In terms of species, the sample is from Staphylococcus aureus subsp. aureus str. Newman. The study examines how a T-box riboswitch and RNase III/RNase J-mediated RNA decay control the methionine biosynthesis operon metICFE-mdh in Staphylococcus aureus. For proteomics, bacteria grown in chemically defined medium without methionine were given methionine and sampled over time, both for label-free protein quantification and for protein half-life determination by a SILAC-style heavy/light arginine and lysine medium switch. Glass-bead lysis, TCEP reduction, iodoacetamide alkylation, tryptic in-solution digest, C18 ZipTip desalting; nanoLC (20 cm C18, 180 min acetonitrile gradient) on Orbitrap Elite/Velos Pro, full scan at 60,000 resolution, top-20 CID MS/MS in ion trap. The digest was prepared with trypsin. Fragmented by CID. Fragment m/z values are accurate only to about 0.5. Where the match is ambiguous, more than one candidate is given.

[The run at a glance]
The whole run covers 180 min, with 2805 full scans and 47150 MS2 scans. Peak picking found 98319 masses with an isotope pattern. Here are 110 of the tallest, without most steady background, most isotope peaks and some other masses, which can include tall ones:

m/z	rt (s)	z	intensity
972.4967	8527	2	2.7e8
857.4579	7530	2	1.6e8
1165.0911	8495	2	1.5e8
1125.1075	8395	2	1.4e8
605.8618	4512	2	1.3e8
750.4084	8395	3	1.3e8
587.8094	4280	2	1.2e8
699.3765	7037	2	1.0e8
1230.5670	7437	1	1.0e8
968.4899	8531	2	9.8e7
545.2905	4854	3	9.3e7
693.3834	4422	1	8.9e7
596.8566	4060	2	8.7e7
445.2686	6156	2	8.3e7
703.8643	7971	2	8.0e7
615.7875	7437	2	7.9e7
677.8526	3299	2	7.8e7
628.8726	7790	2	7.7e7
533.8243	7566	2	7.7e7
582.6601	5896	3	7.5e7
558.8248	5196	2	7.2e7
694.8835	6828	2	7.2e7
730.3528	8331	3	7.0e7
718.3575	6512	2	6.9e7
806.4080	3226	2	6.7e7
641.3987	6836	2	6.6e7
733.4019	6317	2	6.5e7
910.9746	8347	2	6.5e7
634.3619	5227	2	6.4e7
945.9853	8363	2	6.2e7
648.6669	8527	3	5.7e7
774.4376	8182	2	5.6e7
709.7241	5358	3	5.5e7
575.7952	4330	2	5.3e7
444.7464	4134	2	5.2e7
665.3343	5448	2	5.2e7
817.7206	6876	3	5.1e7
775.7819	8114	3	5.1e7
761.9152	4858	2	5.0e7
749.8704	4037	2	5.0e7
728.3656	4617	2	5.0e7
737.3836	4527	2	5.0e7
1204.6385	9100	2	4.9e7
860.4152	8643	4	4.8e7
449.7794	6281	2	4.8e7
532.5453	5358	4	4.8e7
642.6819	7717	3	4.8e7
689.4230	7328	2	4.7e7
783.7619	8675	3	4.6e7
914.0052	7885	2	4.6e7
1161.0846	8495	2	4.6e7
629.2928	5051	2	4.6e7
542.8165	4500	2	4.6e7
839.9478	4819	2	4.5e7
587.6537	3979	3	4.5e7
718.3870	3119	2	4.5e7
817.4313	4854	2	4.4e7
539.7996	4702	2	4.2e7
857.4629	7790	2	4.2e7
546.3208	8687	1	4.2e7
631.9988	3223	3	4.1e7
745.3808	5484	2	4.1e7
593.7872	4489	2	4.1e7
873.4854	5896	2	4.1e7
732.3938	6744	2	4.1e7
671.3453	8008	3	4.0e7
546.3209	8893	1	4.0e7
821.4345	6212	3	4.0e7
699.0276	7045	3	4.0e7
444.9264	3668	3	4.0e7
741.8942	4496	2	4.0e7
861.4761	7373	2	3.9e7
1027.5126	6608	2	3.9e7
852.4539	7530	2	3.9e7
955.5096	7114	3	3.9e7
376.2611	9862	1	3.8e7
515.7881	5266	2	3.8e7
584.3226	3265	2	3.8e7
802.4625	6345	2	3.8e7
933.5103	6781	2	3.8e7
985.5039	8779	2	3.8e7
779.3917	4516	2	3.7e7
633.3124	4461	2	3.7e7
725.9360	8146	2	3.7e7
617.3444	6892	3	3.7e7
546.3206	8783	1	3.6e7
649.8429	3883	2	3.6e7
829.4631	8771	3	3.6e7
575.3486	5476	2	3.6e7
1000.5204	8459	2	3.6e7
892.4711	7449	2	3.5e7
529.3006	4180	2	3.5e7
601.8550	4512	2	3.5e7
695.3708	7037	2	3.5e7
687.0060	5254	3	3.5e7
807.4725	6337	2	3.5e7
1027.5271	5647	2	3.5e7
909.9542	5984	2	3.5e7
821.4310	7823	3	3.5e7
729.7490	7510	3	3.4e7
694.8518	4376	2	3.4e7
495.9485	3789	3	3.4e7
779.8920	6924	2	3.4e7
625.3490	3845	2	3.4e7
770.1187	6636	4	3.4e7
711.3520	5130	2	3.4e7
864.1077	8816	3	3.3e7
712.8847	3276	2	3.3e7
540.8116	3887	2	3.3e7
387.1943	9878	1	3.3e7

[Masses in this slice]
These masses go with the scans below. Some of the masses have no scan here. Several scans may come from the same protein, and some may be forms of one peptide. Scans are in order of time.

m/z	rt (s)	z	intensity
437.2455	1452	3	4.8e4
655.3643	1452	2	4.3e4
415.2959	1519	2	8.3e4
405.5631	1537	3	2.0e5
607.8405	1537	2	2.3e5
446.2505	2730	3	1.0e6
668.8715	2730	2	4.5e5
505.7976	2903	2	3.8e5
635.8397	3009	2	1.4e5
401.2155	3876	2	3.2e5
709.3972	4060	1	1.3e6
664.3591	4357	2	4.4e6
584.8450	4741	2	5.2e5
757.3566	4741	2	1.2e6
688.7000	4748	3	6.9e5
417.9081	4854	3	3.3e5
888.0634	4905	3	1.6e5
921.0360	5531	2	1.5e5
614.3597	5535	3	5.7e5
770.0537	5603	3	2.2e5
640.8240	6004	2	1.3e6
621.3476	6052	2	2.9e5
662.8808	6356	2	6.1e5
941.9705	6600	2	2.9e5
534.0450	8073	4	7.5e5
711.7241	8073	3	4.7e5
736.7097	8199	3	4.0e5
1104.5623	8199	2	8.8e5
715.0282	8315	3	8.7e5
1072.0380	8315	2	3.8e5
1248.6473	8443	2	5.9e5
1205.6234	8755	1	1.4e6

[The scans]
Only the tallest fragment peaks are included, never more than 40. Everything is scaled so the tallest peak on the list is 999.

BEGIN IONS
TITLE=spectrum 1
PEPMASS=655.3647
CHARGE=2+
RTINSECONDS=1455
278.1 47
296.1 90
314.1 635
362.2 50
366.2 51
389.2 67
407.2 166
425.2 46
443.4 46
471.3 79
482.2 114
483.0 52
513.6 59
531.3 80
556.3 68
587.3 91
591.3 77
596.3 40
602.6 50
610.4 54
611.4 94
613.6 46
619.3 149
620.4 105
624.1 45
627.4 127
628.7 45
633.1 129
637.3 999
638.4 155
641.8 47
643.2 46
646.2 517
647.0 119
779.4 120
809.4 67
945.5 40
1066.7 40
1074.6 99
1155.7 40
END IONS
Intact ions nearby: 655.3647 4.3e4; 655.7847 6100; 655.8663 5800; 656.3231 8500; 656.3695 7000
Best match: K[Label:13C(6)15N(2)]VEK[Label:13C(6)15N(2)]YDQTFK[Label:13C(6)15N(2)] (99%)
Source protein: Immunodominant staphylococcal antigen B (isaB, Q9LAB5)
Fragment assignments:
m/z 779.4: b6
m/z 1074.6: y8
m/z 587.3: y9++
m/z 531.3: y4
m/z 809.4: y6
m/z 945.5: y7

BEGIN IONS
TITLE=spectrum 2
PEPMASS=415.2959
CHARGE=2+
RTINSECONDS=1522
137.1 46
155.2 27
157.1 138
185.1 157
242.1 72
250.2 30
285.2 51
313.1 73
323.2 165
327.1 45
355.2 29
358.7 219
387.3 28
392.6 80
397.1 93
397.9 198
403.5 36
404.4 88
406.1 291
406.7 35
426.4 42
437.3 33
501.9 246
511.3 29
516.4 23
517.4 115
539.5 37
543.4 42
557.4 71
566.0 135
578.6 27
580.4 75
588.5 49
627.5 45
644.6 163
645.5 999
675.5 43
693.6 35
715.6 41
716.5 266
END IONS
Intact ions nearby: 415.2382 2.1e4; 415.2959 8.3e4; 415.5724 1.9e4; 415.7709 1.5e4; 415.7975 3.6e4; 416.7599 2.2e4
Best match: LAGAILK[Label:13C(6)15N(2)]K[Label:13C(6)15N(2)] (99%)
Source protein: Phosphate acyltransferase (plsX, A6QGC9)
Fragment assignments:
m/z 645.5: y6
m/z 716.5: y7
m/z 358.7: y7++
m/z 323.2: y6++
m/z 185.1: b2
m/z 157.1: a2
m/z 517.4: y4
m/z 404.4: y3
m/z 242.1: b3
m/z 588.5: y5
m/z 137.1: y1-H2O
m/z 627.5: y6-H2O
m/z 675.5: b7
m/z 426.4: b5
m/z 539.5: b6
m/z 387.3: y3-NH3
m/z 155.2: y1

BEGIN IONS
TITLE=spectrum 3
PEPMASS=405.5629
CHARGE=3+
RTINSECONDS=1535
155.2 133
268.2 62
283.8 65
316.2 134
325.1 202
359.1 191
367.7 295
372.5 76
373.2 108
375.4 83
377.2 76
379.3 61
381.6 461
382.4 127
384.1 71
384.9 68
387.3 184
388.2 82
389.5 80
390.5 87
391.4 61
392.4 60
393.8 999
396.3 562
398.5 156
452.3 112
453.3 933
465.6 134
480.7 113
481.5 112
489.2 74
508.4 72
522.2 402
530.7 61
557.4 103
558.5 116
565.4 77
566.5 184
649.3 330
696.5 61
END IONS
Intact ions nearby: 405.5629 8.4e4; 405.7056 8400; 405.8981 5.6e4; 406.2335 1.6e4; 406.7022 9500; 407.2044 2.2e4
Best match: VHPNSNIGQIK[Label:13C(6)15N(2)] (99%)
Source protein: Ribonucleoside-diphosphate reductase (nrdE, A0A0H3KF30)
Fragment assignments:
m/z 453.3: y4
m/z 396.3: y3
m/z 381.6: b7++
m/z 649.3: b6
m/z 325.1: b6++
m/z 566.5: y5
m/z 316.2: b3-H2O or b6-H2O++
m/z 155.2: y1
m/z 558.5: y10++
m/z 375.4: y7-H2O++
m/z 384.1: y7++
m/z 283.8: y5++
m/z 530.7: b10++
m/z 379.3: y3-NH3

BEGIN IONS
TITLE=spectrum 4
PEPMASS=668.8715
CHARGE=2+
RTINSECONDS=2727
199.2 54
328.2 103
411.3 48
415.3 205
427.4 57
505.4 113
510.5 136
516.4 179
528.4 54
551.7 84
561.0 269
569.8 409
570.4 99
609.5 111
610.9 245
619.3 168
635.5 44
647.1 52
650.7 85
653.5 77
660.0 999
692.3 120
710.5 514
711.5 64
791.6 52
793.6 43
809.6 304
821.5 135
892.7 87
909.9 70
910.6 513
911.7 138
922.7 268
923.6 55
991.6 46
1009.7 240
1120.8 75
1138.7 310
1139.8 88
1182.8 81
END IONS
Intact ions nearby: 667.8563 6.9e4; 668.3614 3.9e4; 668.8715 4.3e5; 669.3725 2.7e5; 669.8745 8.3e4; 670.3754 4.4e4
Best match: VVEVTVGHTPYK[Label:13C(6)15N(2)] (99%)
Source protein: Immunodominant staphylococcal antigen B (isaB, Q9LAB5)
Fragment assignments:
m/z 660.0: parent-H2O++
m/z 710.5: y6
m/z 910.6: y8
m/z 569.8: y10++
m/z 1138.7: y10
m/z 809.6: y7
m/z 561.0: y10-H2O++
m/z 922.7: b9
m/z 1009.7: y9
m/z 415.3: y3
m/z 516.4: y4
m/z 619.3: y11++
m/z 911.7: y8 isotope
m/z 510.5: b5-H2O or b10++
m/z 821.5: b8
m/z 505.4: y9++
m/z 609.5: b6-H2O
m/z 328.2: b3
m/z 1139.8: y10 isotope
m/z 892.7: y8-H2O
m/z 1182.8: b11
m/z 653.5: y5
m/z 1120.8: y10-H2O
m/z 711.5: y6 isotope
m/z 427.4: b4
m/z 923.6: b9 isotope
m/z 528.4: b5
m/z 199.2: b2
m/z 791.6: y7-H2O
m/z 411.3: b8++
m/z 635.5: y5-H2O
m/z 793.6: a8

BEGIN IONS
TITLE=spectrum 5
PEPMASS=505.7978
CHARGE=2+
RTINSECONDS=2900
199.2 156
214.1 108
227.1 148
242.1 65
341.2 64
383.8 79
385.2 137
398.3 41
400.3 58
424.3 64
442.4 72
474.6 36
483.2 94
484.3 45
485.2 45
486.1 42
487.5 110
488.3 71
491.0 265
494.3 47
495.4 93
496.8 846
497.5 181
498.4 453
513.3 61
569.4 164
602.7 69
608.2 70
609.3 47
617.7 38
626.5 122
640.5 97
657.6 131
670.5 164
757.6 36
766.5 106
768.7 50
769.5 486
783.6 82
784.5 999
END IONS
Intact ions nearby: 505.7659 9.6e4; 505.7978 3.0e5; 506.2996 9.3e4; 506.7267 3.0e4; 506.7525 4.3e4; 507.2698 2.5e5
Best match: LINTAIAER[Label:13C(6)15N(4)] (99%)
Source protein: Alpha-keto-acid decarboxylase (ipdC, A0A0H3KDI8)
Fragment assignments:
m/z 784.5: y7
m/z 496.8: parent-H2O++
m/z 498.4: y4
m/z 569.4: y5
m/z 670.5: y6
m/z 199.2: a2
m/z 227.1: b2
m/z 385.2: y3
m/z 626.5: b6
m/z 766.5: y7-H2O
m/z 495.4: b5-H2O
m/z 442.4: b4
m/z 341.2: b3
m/z 424.3: b4-H2O
m/z 513.3: b5

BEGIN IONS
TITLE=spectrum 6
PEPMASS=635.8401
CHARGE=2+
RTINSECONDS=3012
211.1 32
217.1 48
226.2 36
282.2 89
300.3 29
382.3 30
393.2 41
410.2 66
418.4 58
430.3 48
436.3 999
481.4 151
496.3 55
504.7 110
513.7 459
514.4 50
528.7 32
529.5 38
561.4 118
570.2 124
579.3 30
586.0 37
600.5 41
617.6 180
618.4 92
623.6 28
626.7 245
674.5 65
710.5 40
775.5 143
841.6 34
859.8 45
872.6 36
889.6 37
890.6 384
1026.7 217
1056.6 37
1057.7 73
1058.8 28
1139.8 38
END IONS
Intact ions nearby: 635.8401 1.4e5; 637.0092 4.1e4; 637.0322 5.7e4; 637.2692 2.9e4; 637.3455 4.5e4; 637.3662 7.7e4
Best match: MLK[Label:13C(6)15N(2)]DTIMSSTK[Label:13C(6)15N(2)] (99%)
Source protein: Phosphate acyltransferase (plsX, A6QGC9)
Fragment assignments:
m/z 513.7: y9++
m/z 890.6: y8
m/z 626.7: parent-H2O++
m/z 1026.7: y9
m/z 775.5: y7
m/z 570.2: y10++
m/z 561.4: y5
m/z 674.5: y6
m/z 496.3: b4
m/z 430.3: y4
m/z 217.1: a2
m/z 710.5: b6
m/z 1139.8: y10
m/z 872.6: y8-H2O
m/z 841.6: b7
m/z 579.3: b5-H2O

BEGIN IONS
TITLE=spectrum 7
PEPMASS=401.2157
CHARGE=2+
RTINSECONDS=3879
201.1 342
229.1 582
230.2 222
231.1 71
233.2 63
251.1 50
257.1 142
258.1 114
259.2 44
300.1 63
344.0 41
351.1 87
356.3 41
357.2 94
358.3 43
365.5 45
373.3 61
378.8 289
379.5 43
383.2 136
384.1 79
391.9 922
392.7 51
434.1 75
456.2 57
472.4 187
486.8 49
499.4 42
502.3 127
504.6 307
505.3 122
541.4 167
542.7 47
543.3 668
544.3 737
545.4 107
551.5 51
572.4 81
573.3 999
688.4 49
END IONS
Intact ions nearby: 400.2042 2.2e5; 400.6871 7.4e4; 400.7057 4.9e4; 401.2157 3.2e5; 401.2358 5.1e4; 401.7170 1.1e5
Best match: DLAEFAK[Label:13C(6)15N(2)] (95%)
Source protein: Phosphate acyltransferase (plsX, A6QGC9)
Fragment assignments:
m/z 573.3: y5
m/z 391.9: parent-H2O++
m/z 229.1: b2
m/z 201.1: a2
m/z 502.3: y4
m/z 300.1: b3
m/z 373.3: y3
m/z 356.3: y3-NH3

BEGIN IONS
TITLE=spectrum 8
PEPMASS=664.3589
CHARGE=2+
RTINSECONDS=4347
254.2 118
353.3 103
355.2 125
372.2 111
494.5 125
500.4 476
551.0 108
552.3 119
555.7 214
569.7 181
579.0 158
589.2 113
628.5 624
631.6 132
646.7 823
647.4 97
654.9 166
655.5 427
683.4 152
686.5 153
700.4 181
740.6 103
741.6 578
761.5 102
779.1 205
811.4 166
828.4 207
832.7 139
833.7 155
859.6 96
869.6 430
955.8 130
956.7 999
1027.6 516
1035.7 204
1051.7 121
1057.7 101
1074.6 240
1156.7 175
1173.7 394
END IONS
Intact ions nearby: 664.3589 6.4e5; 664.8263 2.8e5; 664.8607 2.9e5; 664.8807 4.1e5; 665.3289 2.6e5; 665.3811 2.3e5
Best match: GNEASQLQFVVK[Label:13C(6)15N(2)] (99%)
Source protein: Immunodominant staphylococcal antigen B (isaB, Q9LAB5)
Fragment assignments:
m/z 956.7: y8
m/z 628.5: y5
m/z 741.6: y6
m/z 1027.6: y9
m/z 500.4: y4
m/z 869.6: y7
m/z 655.5: parent-H2O++
m/z 1173.7: b11
m/z 1074.6: b10
m/z 828.4: b8
m/z 700.4: b7
m/z 1156.7: y10
m/z 811.4: b8-NH3
m/z 579.0: y10++
m/z 683.4: b7-NH3
m/z 355.2: b4-NH3
m/z 254.2: y2
m/z 372.2: b4
m/z 353.3: y3

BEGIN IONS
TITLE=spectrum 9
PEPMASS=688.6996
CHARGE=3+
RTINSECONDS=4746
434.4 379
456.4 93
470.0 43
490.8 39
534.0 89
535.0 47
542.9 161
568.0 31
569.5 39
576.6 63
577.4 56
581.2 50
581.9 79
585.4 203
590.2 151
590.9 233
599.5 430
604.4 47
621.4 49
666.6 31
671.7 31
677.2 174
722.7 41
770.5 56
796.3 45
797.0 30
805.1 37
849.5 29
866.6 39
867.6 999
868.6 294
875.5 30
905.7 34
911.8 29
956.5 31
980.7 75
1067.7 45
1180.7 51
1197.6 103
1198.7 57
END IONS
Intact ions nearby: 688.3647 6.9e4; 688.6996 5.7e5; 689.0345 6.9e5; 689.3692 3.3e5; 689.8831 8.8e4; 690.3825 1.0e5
Best match: QNK[Label:13C(6)15N(2)]LEYGDQLPSNLSIAR[Label:13C(6)15N(4)] (90%)
Source protein: Transcriptional regulator, GntR family protein (NWMN_1186, A0A0H3K8E7)
Fragment assignments:
m/z 867.6: y8
m/z 599.5: b10++
m/z 434.4: y8++
m/z 868.6: y8 isotope
m/z 542.9: b9++
m/z 1197.6: b10
m/z 456.4: y4
m/z 534.0: b9-H2O++
m/z 980.7: y9
m/z 1198.7: b10 isotope
m/z 770.5: y7
m/z 1180.7: b10-NH3
m/z 621.4: b5
m/z 604.4: b5-NH3
m/z 490.8: y9++
m/z 569.5: y5
m/z 805.1: b14++
m/z 956.5: b8
m/z 849.5: y8-H2O

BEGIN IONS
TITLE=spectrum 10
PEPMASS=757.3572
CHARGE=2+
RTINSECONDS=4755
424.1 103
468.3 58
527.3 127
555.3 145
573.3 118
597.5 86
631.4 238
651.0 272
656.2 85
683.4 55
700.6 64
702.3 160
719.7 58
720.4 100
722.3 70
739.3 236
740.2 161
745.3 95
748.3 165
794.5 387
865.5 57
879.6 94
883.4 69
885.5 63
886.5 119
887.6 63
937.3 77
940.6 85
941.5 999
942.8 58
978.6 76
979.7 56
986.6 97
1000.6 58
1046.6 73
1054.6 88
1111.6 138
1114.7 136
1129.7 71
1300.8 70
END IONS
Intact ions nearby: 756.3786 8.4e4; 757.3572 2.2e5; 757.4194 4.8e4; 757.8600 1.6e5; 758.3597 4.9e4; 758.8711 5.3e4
Best match: EADSGIFYYQNAK[Label:13C(6)15N(2)] (99%)
Source protein: Immunodominant staphylococcal antigen B (isaB, Q9LAB5)
Fragment assignments:
m/z 941.5: y7
m/z 794.5: y6
m/z 631.4: y5
m/z 748.3: parent-H2O++
m/z 702.3: b7-H2O
m/z 555.3: b6-H2O
m/z 1111.6: y9
m/z 573.3: b6
m/z 720.4: b7
m/z 1054.6: y8
m/z 1046.6: b9
m/z 883.4: b8
m/z 468.3: y4
m/z 865.5: b8-H2O

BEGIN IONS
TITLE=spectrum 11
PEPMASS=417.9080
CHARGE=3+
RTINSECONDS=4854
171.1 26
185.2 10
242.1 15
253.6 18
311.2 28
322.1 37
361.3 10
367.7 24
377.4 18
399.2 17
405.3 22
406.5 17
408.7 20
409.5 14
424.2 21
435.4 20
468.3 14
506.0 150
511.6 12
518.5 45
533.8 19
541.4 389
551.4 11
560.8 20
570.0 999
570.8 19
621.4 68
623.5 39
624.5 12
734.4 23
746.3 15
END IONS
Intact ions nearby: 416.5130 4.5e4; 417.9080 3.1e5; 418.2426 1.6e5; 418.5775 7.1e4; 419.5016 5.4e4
Best match: IGAYLIDAIHR[Label:13C(6)15N(4)] (99%)
Source protein: Alpha-keto-acid decarboxylase (ipdC, A0A0H3KDI8)
Fragment assignments:
m/z 570.0: y10++
m/z 541.4: y9++
m/z 506.0: y8++
m/z 621.4: y5
m/z 518.5: b5
m/z 322.1: y2
m/z 311.2: y5++
m/z 171.1: b2
m/z 367.7: y6++
m/z 734.4: y6
m/z 405.3: b4
m/z 424.2: y7++
m/z 435.4: y3
m/z 560.8: y10-H2O++

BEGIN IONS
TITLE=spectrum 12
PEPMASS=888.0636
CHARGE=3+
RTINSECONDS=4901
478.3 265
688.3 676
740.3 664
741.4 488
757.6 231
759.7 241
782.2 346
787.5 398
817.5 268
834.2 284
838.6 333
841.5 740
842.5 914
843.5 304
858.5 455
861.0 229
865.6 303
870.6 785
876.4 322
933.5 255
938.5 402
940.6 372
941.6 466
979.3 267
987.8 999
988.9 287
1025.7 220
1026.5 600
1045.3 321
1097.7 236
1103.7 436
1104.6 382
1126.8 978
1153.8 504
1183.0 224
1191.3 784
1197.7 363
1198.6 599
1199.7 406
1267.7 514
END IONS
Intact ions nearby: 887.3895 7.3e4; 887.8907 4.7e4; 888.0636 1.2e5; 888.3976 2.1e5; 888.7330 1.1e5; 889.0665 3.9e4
Best match: EQSNHNIC[Carbamidomethyl]YADTEIEAVNYEPR[Label:13C(6)15N(4)] (90%)
Source protein: Transcriptional regulator, GntR family protein (NWMN_1186, A0A0H3K8E7)
Fragment assignments:
m/z 987.8: y8 or b17++
m/z 1126.8: b19++
m/z 1191.3: b20++
m/z 688.3: y5
m/z 858.5: y7
m/z 938.5: b16++
m/z 787.5: y6
m/z 782.2: b13++
m/z 838.6: b14++
m/z 1045.3: b18++

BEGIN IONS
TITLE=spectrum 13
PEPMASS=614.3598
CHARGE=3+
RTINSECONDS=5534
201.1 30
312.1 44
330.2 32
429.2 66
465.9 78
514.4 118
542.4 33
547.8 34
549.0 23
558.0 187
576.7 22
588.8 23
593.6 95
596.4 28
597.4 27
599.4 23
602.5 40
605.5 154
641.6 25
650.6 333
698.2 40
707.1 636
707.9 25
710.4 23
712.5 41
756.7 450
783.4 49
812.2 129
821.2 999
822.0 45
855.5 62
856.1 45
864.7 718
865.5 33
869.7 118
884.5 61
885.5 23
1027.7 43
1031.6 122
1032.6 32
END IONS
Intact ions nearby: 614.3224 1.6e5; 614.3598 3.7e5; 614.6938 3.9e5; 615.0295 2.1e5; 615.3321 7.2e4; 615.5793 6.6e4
Best match: ISEVLNASPHEGLILLK[Label:13C(6)15N(2)] (99%)
Source protein: Transcriptional regulator, GntR family protein (NWMN_1186, A0A0H3K8E7)
Fragment assignments:
m/z 821.2: y15++
m/z 864.7: y16++
m/z 707.1: y13++
m/z 756.7: y14++
m/z 650.6: y12++
m/z 558.0: y10++
m/z 812.2: y15-H2O++
m/z 1031.6: b10-NH3
m/z 514.4: y9++
m/z 593.6: y11++
m/z 429.2: b4
m/z 312.1: b3-H2O
m/z 1027.7: y9
m/z 542.4: b5
m/z 330.2: b3
m/z 1032.6: b10-NH3 isotope
m/z 201.1: b2
m/z 710.4: b7-NH3

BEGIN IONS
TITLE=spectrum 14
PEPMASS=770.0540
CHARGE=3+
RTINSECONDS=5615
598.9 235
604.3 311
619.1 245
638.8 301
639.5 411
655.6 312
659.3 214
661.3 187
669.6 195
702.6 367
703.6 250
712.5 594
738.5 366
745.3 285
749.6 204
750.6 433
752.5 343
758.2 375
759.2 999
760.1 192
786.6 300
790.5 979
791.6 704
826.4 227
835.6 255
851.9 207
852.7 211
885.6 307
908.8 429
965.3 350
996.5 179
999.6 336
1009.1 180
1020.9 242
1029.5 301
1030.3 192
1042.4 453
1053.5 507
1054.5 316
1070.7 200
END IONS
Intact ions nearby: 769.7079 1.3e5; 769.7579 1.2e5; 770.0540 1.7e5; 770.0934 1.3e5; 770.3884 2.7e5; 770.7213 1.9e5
Best match: SYELLNHDHSLNFVGNIEAK[Label:13C(6)15N(2)] (99%)
Source protein: Phosphate acyltransferase (plsX, A6QGC9)
Fragment assignments:
m/z 712.5: b12++
m/z 1042.4: b18++
m/z 908.8: y16++
m/z 639.5: y6
m/z 738.5: y7
m/z 965.3: y17++
m/z 999.6: y9
m/z 655.6: b11++
m/z 885.6: y8
m/z 1029.5: y18++
m/z 835.6: b14++
m/z 598.9: b10++
m/z 826.4: b14-H2O++
m/z 851.9: y15++

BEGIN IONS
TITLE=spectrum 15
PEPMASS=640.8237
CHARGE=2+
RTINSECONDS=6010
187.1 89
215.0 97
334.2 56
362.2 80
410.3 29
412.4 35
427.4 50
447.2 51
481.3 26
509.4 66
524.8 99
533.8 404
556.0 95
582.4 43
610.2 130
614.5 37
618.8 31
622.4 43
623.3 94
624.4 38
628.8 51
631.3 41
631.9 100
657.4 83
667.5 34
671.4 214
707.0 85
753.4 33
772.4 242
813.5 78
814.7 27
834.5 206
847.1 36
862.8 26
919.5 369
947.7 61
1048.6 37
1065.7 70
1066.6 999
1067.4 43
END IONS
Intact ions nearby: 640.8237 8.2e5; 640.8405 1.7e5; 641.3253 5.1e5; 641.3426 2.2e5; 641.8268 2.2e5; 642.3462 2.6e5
Best match: TIFFDTEIER[Label:13C(6)15N(4)] (99%)
Source protein: Ribonucleoside-diphosphate reductase (nrdE, A0A0H3KF30)
Fragment assignments:
m/z 1066.6: y8
m/z 533.8: y8++
m/z 919.5: y7
m/z 772.4: y6
m/z 631.9: parent-H2O++
m/z 524.8: y8-H2O++
m/z 215.0: b2
m/z 187.1: a2
m/z 657.4: y5
m/z 362.2: b3
m/z 509.4: b4
m/z 334.2: a3
m/z 427.4: y3
m/z 1067.4: y8 isotope
m/z 624.4: b5
m/z 1048.6: y8-H2O
m/z 410.3: y3-NH3
m/z 481.3: a4

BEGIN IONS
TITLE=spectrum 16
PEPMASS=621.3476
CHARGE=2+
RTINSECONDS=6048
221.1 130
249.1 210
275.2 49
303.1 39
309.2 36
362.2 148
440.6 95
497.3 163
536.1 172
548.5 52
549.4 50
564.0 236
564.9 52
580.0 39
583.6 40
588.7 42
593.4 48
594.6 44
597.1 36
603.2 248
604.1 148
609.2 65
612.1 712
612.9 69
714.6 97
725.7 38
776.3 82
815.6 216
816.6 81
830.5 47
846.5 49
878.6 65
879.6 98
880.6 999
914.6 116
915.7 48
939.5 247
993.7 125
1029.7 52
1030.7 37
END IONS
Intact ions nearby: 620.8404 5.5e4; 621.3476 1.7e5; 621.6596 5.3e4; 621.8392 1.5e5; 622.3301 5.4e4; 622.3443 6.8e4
Best match: TFIPETLDLGK[Label:13C(6)15N(2)] (98%)
Source protein: tRNA pseudouridine synthase A (truA, A6QJ61)
Fragment assignments:
m/z 880.6: y8
m/z 612.1: parent-H2O++
m/z 249.1: b2
m/z 497.3: y9++
m/z 362.2: b3
m/z 221.1: a2
m/z 993.7: y9
m/z 440.6: y4 or y8++

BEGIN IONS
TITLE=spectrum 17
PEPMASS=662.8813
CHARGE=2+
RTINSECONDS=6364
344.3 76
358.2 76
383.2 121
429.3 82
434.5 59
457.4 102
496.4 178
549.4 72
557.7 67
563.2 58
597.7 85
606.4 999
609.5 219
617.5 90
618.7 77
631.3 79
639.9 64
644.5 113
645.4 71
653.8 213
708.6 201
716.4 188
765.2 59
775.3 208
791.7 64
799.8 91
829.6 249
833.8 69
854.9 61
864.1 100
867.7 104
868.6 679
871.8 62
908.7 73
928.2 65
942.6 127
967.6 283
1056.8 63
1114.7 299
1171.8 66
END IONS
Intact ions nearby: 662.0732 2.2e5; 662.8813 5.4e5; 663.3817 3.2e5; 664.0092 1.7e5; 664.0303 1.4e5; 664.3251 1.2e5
Best match: LPFVC[Carbamidomethyl]VIINNK[Label:13C(6)15N(2)] (99%)
Source protein: 2-oxoisovalerate dehydrogenase subunit alpha (NWMN_1423, A0A0H3K8A9)
Fragment assignments:
m/z 606.4: y10++
m/z 868.6: y7
m/z 1114.7: y9
m/z 967.6: y8
m/z 829.6: b7
m/z 609.5: y5
m/z 653.8: parent-H2O++
m/z 708.6: y6
m/z 716.4: b6
m/z 496.4: y4
m/z 942.6: b8
m/z 383.2: y3
m/z 457.4: b4
m/z 617.5: b5
m/z 429.3: a4
m/z 358.2: b3
m/z 1056.8: b9

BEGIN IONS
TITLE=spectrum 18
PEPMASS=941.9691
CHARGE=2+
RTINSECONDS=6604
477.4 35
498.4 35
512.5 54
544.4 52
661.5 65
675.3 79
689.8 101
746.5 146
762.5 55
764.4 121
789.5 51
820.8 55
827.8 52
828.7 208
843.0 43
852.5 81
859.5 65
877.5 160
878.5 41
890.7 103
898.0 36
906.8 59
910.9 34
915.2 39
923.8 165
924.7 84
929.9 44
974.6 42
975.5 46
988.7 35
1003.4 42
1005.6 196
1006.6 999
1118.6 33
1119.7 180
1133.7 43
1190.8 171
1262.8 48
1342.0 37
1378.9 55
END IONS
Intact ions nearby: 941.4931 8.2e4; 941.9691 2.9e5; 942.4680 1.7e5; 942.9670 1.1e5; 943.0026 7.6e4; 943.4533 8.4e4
Best match: ELFDGMAIPTSEDWK[Label:13C(6)15N(2)]K[Label:13C(6)15N(2)] (99%)
Source protein: Ribonucleoside-diphosphate reductase (nrdE, A0A0H3KF30)
Fragment assignments:
m/z 1006.6: y8
m/z 1119.7: y9
m/z 1190.8: y10
m/z 877.5: b8
m/z 746.5: b7-H2O
m/z 764.4: b7
m/z 689.8: y12++
m/z 675.3: b6-H2O
m/z 661.5: y11++
m/z 859.5: b8-H2O
m/z 1378.9: y12
m/z 544.4: b5-H2O
m/z 974.6: b9
m/z 878.5: b8 isotope
m/z 988.7: y8-H2O

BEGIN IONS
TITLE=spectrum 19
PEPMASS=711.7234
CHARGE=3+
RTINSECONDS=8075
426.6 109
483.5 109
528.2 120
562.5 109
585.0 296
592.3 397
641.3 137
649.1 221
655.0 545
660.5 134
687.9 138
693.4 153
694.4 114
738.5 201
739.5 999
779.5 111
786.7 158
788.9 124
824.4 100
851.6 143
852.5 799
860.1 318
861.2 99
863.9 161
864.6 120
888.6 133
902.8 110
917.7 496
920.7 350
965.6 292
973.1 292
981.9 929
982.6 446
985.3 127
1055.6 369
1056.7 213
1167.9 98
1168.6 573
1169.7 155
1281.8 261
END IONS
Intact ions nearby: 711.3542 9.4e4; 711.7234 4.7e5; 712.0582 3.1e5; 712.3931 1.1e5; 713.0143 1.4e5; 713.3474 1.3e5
Best match: AVEDFK[Label:13C(6)15N(2)]DLEIILFGDEK[Label:13C(6)15N(2)]K[Label:13C(6)15N(2)] (99%)
Source protein: Phosphate acyltransferase (plsX, A6QGC9)
Fragment assignments:
m/z 739.5: y6
m/z 981.9: y16++
m/z 852.5: y7
m/z 1168.6: b10
m/z 655.0: y16+++
m/z 917.7: y15++
m/z 592.3: y5
m/z 1055.6: b9
m/z 860.1: y14++
m/z 585.0: b10++
m/z 965.6: y8
m/z 973.1: y16-H2O++
m/z 1281.8: b11
m/z 1056.7: b9 isotope
m/z 786.7: y13++
m/z 1169.7: b10 isotope
m/z 641.3: b11++
m/z 528.2: b9++
m/z 483.5: y8++

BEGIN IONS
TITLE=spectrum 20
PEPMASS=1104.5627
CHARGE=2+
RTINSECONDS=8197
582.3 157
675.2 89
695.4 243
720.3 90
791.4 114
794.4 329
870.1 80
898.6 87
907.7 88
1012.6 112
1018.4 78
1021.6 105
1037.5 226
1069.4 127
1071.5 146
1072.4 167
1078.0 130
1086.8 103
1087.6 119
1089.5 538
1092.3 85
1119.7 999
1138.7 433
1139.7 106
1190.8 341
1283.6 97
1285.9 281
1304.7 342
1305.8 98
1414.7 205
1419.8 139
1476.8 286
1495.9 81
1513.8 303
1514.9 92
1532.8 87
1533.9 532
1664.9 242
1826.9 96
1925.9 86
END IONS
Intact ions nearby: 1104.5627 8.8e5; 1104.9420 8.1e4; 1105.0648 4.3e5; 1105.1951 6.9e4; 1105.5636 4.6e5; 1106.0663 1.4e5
Best match: LAIDMMGGDNAPDIVLEAVQK[Label:13C(6)15N(2)] (99%)
Source protein: Phosphate acyltransferase (plsX, A6QGC9)
Fragment assignments:
m/z 1119.7: y10
m/z 1089.5: b11
m/z 1533.9: y15
m/z 1304.7: y12
m/z 1190.8: y11
m/z 794.4: y7
m/z 1513.8: b15
m/z 1476.8: y14
m/z 695.4: y6
m/z 1664.9: y16
m/z 1414.7: b14
m/z 1072.4: b11-NH3
m/z 582.3: y5
m/z 1071.5: b11-H2O
m/z 1419.8: y13
m/z 1012.6: y19++
m/z 1305.8: y12 isotope
m/z 1283.6: b13-H2O
m/z 1826.9: b18
m/z 1514.9: b15 isotope
m/z 907.7: y8
m/z 898.6: y17++
m/z 1925.9: b19
m/z 1495.9: b15-H2O
m/z 1018.4: b10

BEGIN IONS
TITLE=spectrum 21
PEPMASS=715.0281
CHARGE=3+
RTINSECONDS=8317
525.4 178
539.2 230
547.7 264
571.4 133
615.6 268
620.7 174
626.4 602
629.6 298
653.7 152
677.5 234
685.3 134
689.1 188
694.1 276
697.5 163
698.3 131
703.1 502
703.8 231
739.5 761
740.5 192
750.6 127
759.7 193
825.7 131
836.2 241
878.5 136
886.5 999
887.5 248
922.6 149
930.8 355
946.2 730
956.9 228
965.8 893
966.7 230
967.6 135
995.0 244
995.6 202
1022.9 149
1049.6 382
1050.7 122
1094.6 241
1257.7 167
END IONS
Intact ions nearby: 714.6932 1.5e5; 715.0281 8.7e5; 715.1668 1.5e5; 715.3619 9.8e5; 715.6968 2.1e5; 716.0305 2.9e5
Best match: VNSWK[Label:13C(6)15N(2)]DVEQYFLDNIEK[Label:13C(6)15N(2)] (99%)
Source protein: Putative 5'(3')-deoxyribonucleotidase (SAV0725, P66840)
Fragment assignments:
m/z 886.5: y7
m/z 965.8: y15++
m/z 739.5: y6
m/z 626.4: y5
m/z 703.1: b11++
m/z 1049.6: y8
m/z 930.8: b15++
m/z 629.6: b10++
m/z 547.7: b9++
m/z 887.5: y7 isotope
m/z 995.0: b16++
m/z 1094.6: b9
m/z 703.8: y11++
m/z 759.7: b12++
m/z 740.5: y6 isotope
m/z 525.4: y8++
m/z 1257.7: b10
m/z 1022.9: y16++
m/z 750.6: b12-H2O++
m/z 1050.7: y8 isotope

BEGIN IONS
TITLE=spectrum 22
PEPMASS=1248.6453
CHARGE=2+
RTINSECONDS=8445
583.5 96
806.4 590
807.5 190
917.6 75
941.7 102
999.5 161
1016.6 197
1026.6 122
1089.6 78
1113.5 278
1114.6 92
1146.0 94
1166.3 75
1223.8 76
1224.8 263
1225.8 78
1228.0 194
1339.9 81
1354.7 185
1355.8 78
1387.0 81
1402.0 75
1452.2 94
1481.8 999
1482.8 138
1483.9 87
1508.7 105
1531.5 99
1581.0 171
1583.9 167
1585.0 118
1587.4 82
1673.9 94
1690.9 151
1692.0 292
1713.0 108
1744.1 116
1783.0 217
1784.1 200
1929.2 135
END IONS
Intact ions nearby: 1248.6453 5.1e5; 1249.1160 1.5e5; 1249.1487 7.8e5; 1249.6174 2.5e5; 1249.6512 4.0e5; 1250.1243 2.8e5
Best match: EMLNLIAQTQLQSGYPYLMFK[Label:13C(6)15N(2)] (90%)
Source protein: Ribonucleoside-diphosphate reductase (nrdE, A0A0H3KF30)
Fragment assignments:
m/z 806.4: y6
m/z 1113.5: y9
m/z 1783.0: y15
m/z 1784.1: y15 isotope
m/z 807.5: y6 isotope
m/z 1354.7: y11
m/z 1583.9: y13
m/z 1690.9: b15
m/z 1482.8: y12
m/z 1026.6: y8
m/z 1585.0: y13 isotope
m/z 583.5: b5-H2O
m/z 1673.9: b15-NH3
m/z 1114.6: y9 isotope
m/z 1483.9: y12 isotope
m/z 1223.8: y10-H2O

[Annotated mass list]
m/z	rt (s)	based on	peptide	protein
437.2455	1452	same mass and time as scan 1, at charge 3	K[Label:13C(6)15N(2)]VEK[Label:13C(6)15N(2)]YDQTFK[Label:13C(6)15N(2)]	isaB
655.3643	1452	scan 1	K[Label:13C(6)15N(2)]VEK[Label:13C(6)15N(2)]YDQTFK[Label:13C(6)15N(2)]	isaB
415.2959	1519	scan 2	LAGAILK[Label:13C(6)15N(2)]K[Label:13C(6)15N(2)]	plsX
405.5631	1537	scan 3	VHPNSNIGQIK[Label:13C(6)15N(2)]	nrdE
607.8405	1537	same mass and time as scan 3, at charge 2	VHPNSNIGQIK[Label:13C(6)15N(2)]	nrdE
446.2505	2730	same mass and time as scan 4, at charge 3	VVEVTVGHTPYK[Label:13C(6)15N(2)]	isaB
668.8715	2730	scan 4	VVEVTVGHTPYK[Label:13C(6)15N(2)]	isaB
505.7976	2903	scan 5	LINTAIAER[Label:13C(6)15N(4)]	ipdC
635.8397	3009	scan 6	MLK[Label:13C(6)15N(2)]DTIMSSTK[Label:13C(6)15N(2)]	plsX
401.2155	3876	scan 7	DLAEFAK[Label:13C(6)15N(2)]	plsX
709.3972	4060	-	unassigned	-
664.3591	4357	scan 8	GNEASQLQFVVK[Label:13C(6)15N(2)]	isaB
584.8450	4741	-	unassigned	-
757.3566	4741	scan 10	EADSGIFYYQNAK[Label:13C(6)15N(2)]	isaB
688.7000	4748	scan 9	QNK[Label:13C(6)15N(2)]LEYGDQLPSNLSIAR[Label:13C(6)15N(4)]	Transcriptional regulator, GntR family protein (A0A0H3K8E7)
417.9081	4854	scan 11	IGAYLIDAIHR[Label:13C(6)15N(4)]	ipdC
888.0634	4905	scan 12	EQSNHNIC[Carbamidomethyl]YADTEIEAVNYEPR[Label:13C(6)15N(4)]	Transcriptional regulator, GntR family protein (A0A0H3K8E7)
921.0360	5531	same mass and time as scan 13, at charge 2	ISEVLNASPHEGLILLK[Label:13C(6)15N(2)]	Transcriptional regulator, GntR family protein (A0A0H3K8E7)
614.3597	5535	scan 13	ISEVLNASPHEGLILLK[Label:13C(6)15N(2)]	Transcriptional regulator, GntR family protein (A0A0H3K8E7)
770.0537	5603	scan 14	SYELLNHDHSLNFVGNIEAK[Label:13C(6)15N(2)]	plsX
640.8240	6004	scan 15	TIFFDTEIER[Label:13C(6)15N(4)]	nrdE
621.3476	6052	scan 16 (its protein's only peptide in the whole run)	TFIPETLDLGK[Label:13C(6)15N(2)]	truA (rests on one peptide)
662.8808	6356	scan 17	LPFVC[Carbamidomethyl]VIINNK[Label:13C(6)15N(2)]	2-oxoisovalerate dehydrogenase subunit alpha (A0A0H3K8A9)
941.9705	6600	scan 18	ELFDGMAIPTSEDWK[Label:13C(6)15N(2)]K[Label:13C(6)15N(2)]	nrdE
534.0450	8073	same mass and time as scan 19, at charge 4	AVEDFK[Label:13C(6)15N(2)]DLEIILFGDEK[Label:13C(6)15N(2)]K[Label:13C(6)15N(2)]	plsX
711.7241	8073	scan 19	AVEDFK[Label:13C(6)15N(2)]DLEIILFGDEK[Label:13C(6)15N(2)]K[Label:13C(6)15N(2)]	plsX
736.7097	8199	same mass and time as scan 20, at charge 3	LAIDMMGGDNAPDIVLEAVQK[Label:13C(6)15N(2)]	plsX
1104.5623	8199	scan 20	LAIDMMGGDNAPDIVLEAVQK[Label:13C(6)15N(2)]	plsX
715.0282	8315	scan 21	VNSWK[Label:13C(6)15N(2)]DVEQYFLDNIEK[Label:13C(6)15N(2)]	SAV0725
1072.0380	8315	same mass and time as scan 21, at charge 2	VNSWK[Label:13C(6)15N(2)]DVEQYFLDNIEK[Label:13C(6)15N(2)]	SAV0725
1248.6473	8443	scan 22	EMLNLIAQTQLQSGYPYLMFK[Label:13C(6)15N(2)]	nrdE
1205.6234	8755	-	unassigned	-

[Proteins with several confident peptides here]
- Scans 1, 4, 8 and 10: 4 peptides of Immunodominant staphylococcal antigen B (isaB, Q9LAB5). These scans cover residues 84-93, 99-110, 135-147 and 161-172 of its 175 residues.
- Scans 2, 6, 7, 14, 19 and 20: 6 peptides of Phosphate acyltransferase (plsX, A6QGC9). These scans cover residues 4-42, 189-208, 242-252 and 255-269 of its 328 residues.
- Scans 3, 15, 18 and 22: 4 peptides of Ribonucleoside-diphosphate reductase (nrdE, A0A0H3KF30). These scans cover residues 64-73, 359-379, 385-395 and 563-578 of its 718 residues.
- Scans 5 and 11: 2 peptides of Alpha-keto-acid decarboxylase (ipdC, A0A0H3KDI8). These scans cover residues 5-15 and 150-158 of its 546 residues.
- Scans 9, 12 and 13: 3 peptides of Transcriptional regulator, GntR family protein (NWMN_1186, A0A0H3K8E7). These scans cover residues 20-37 and 168-206 of its 237 residues.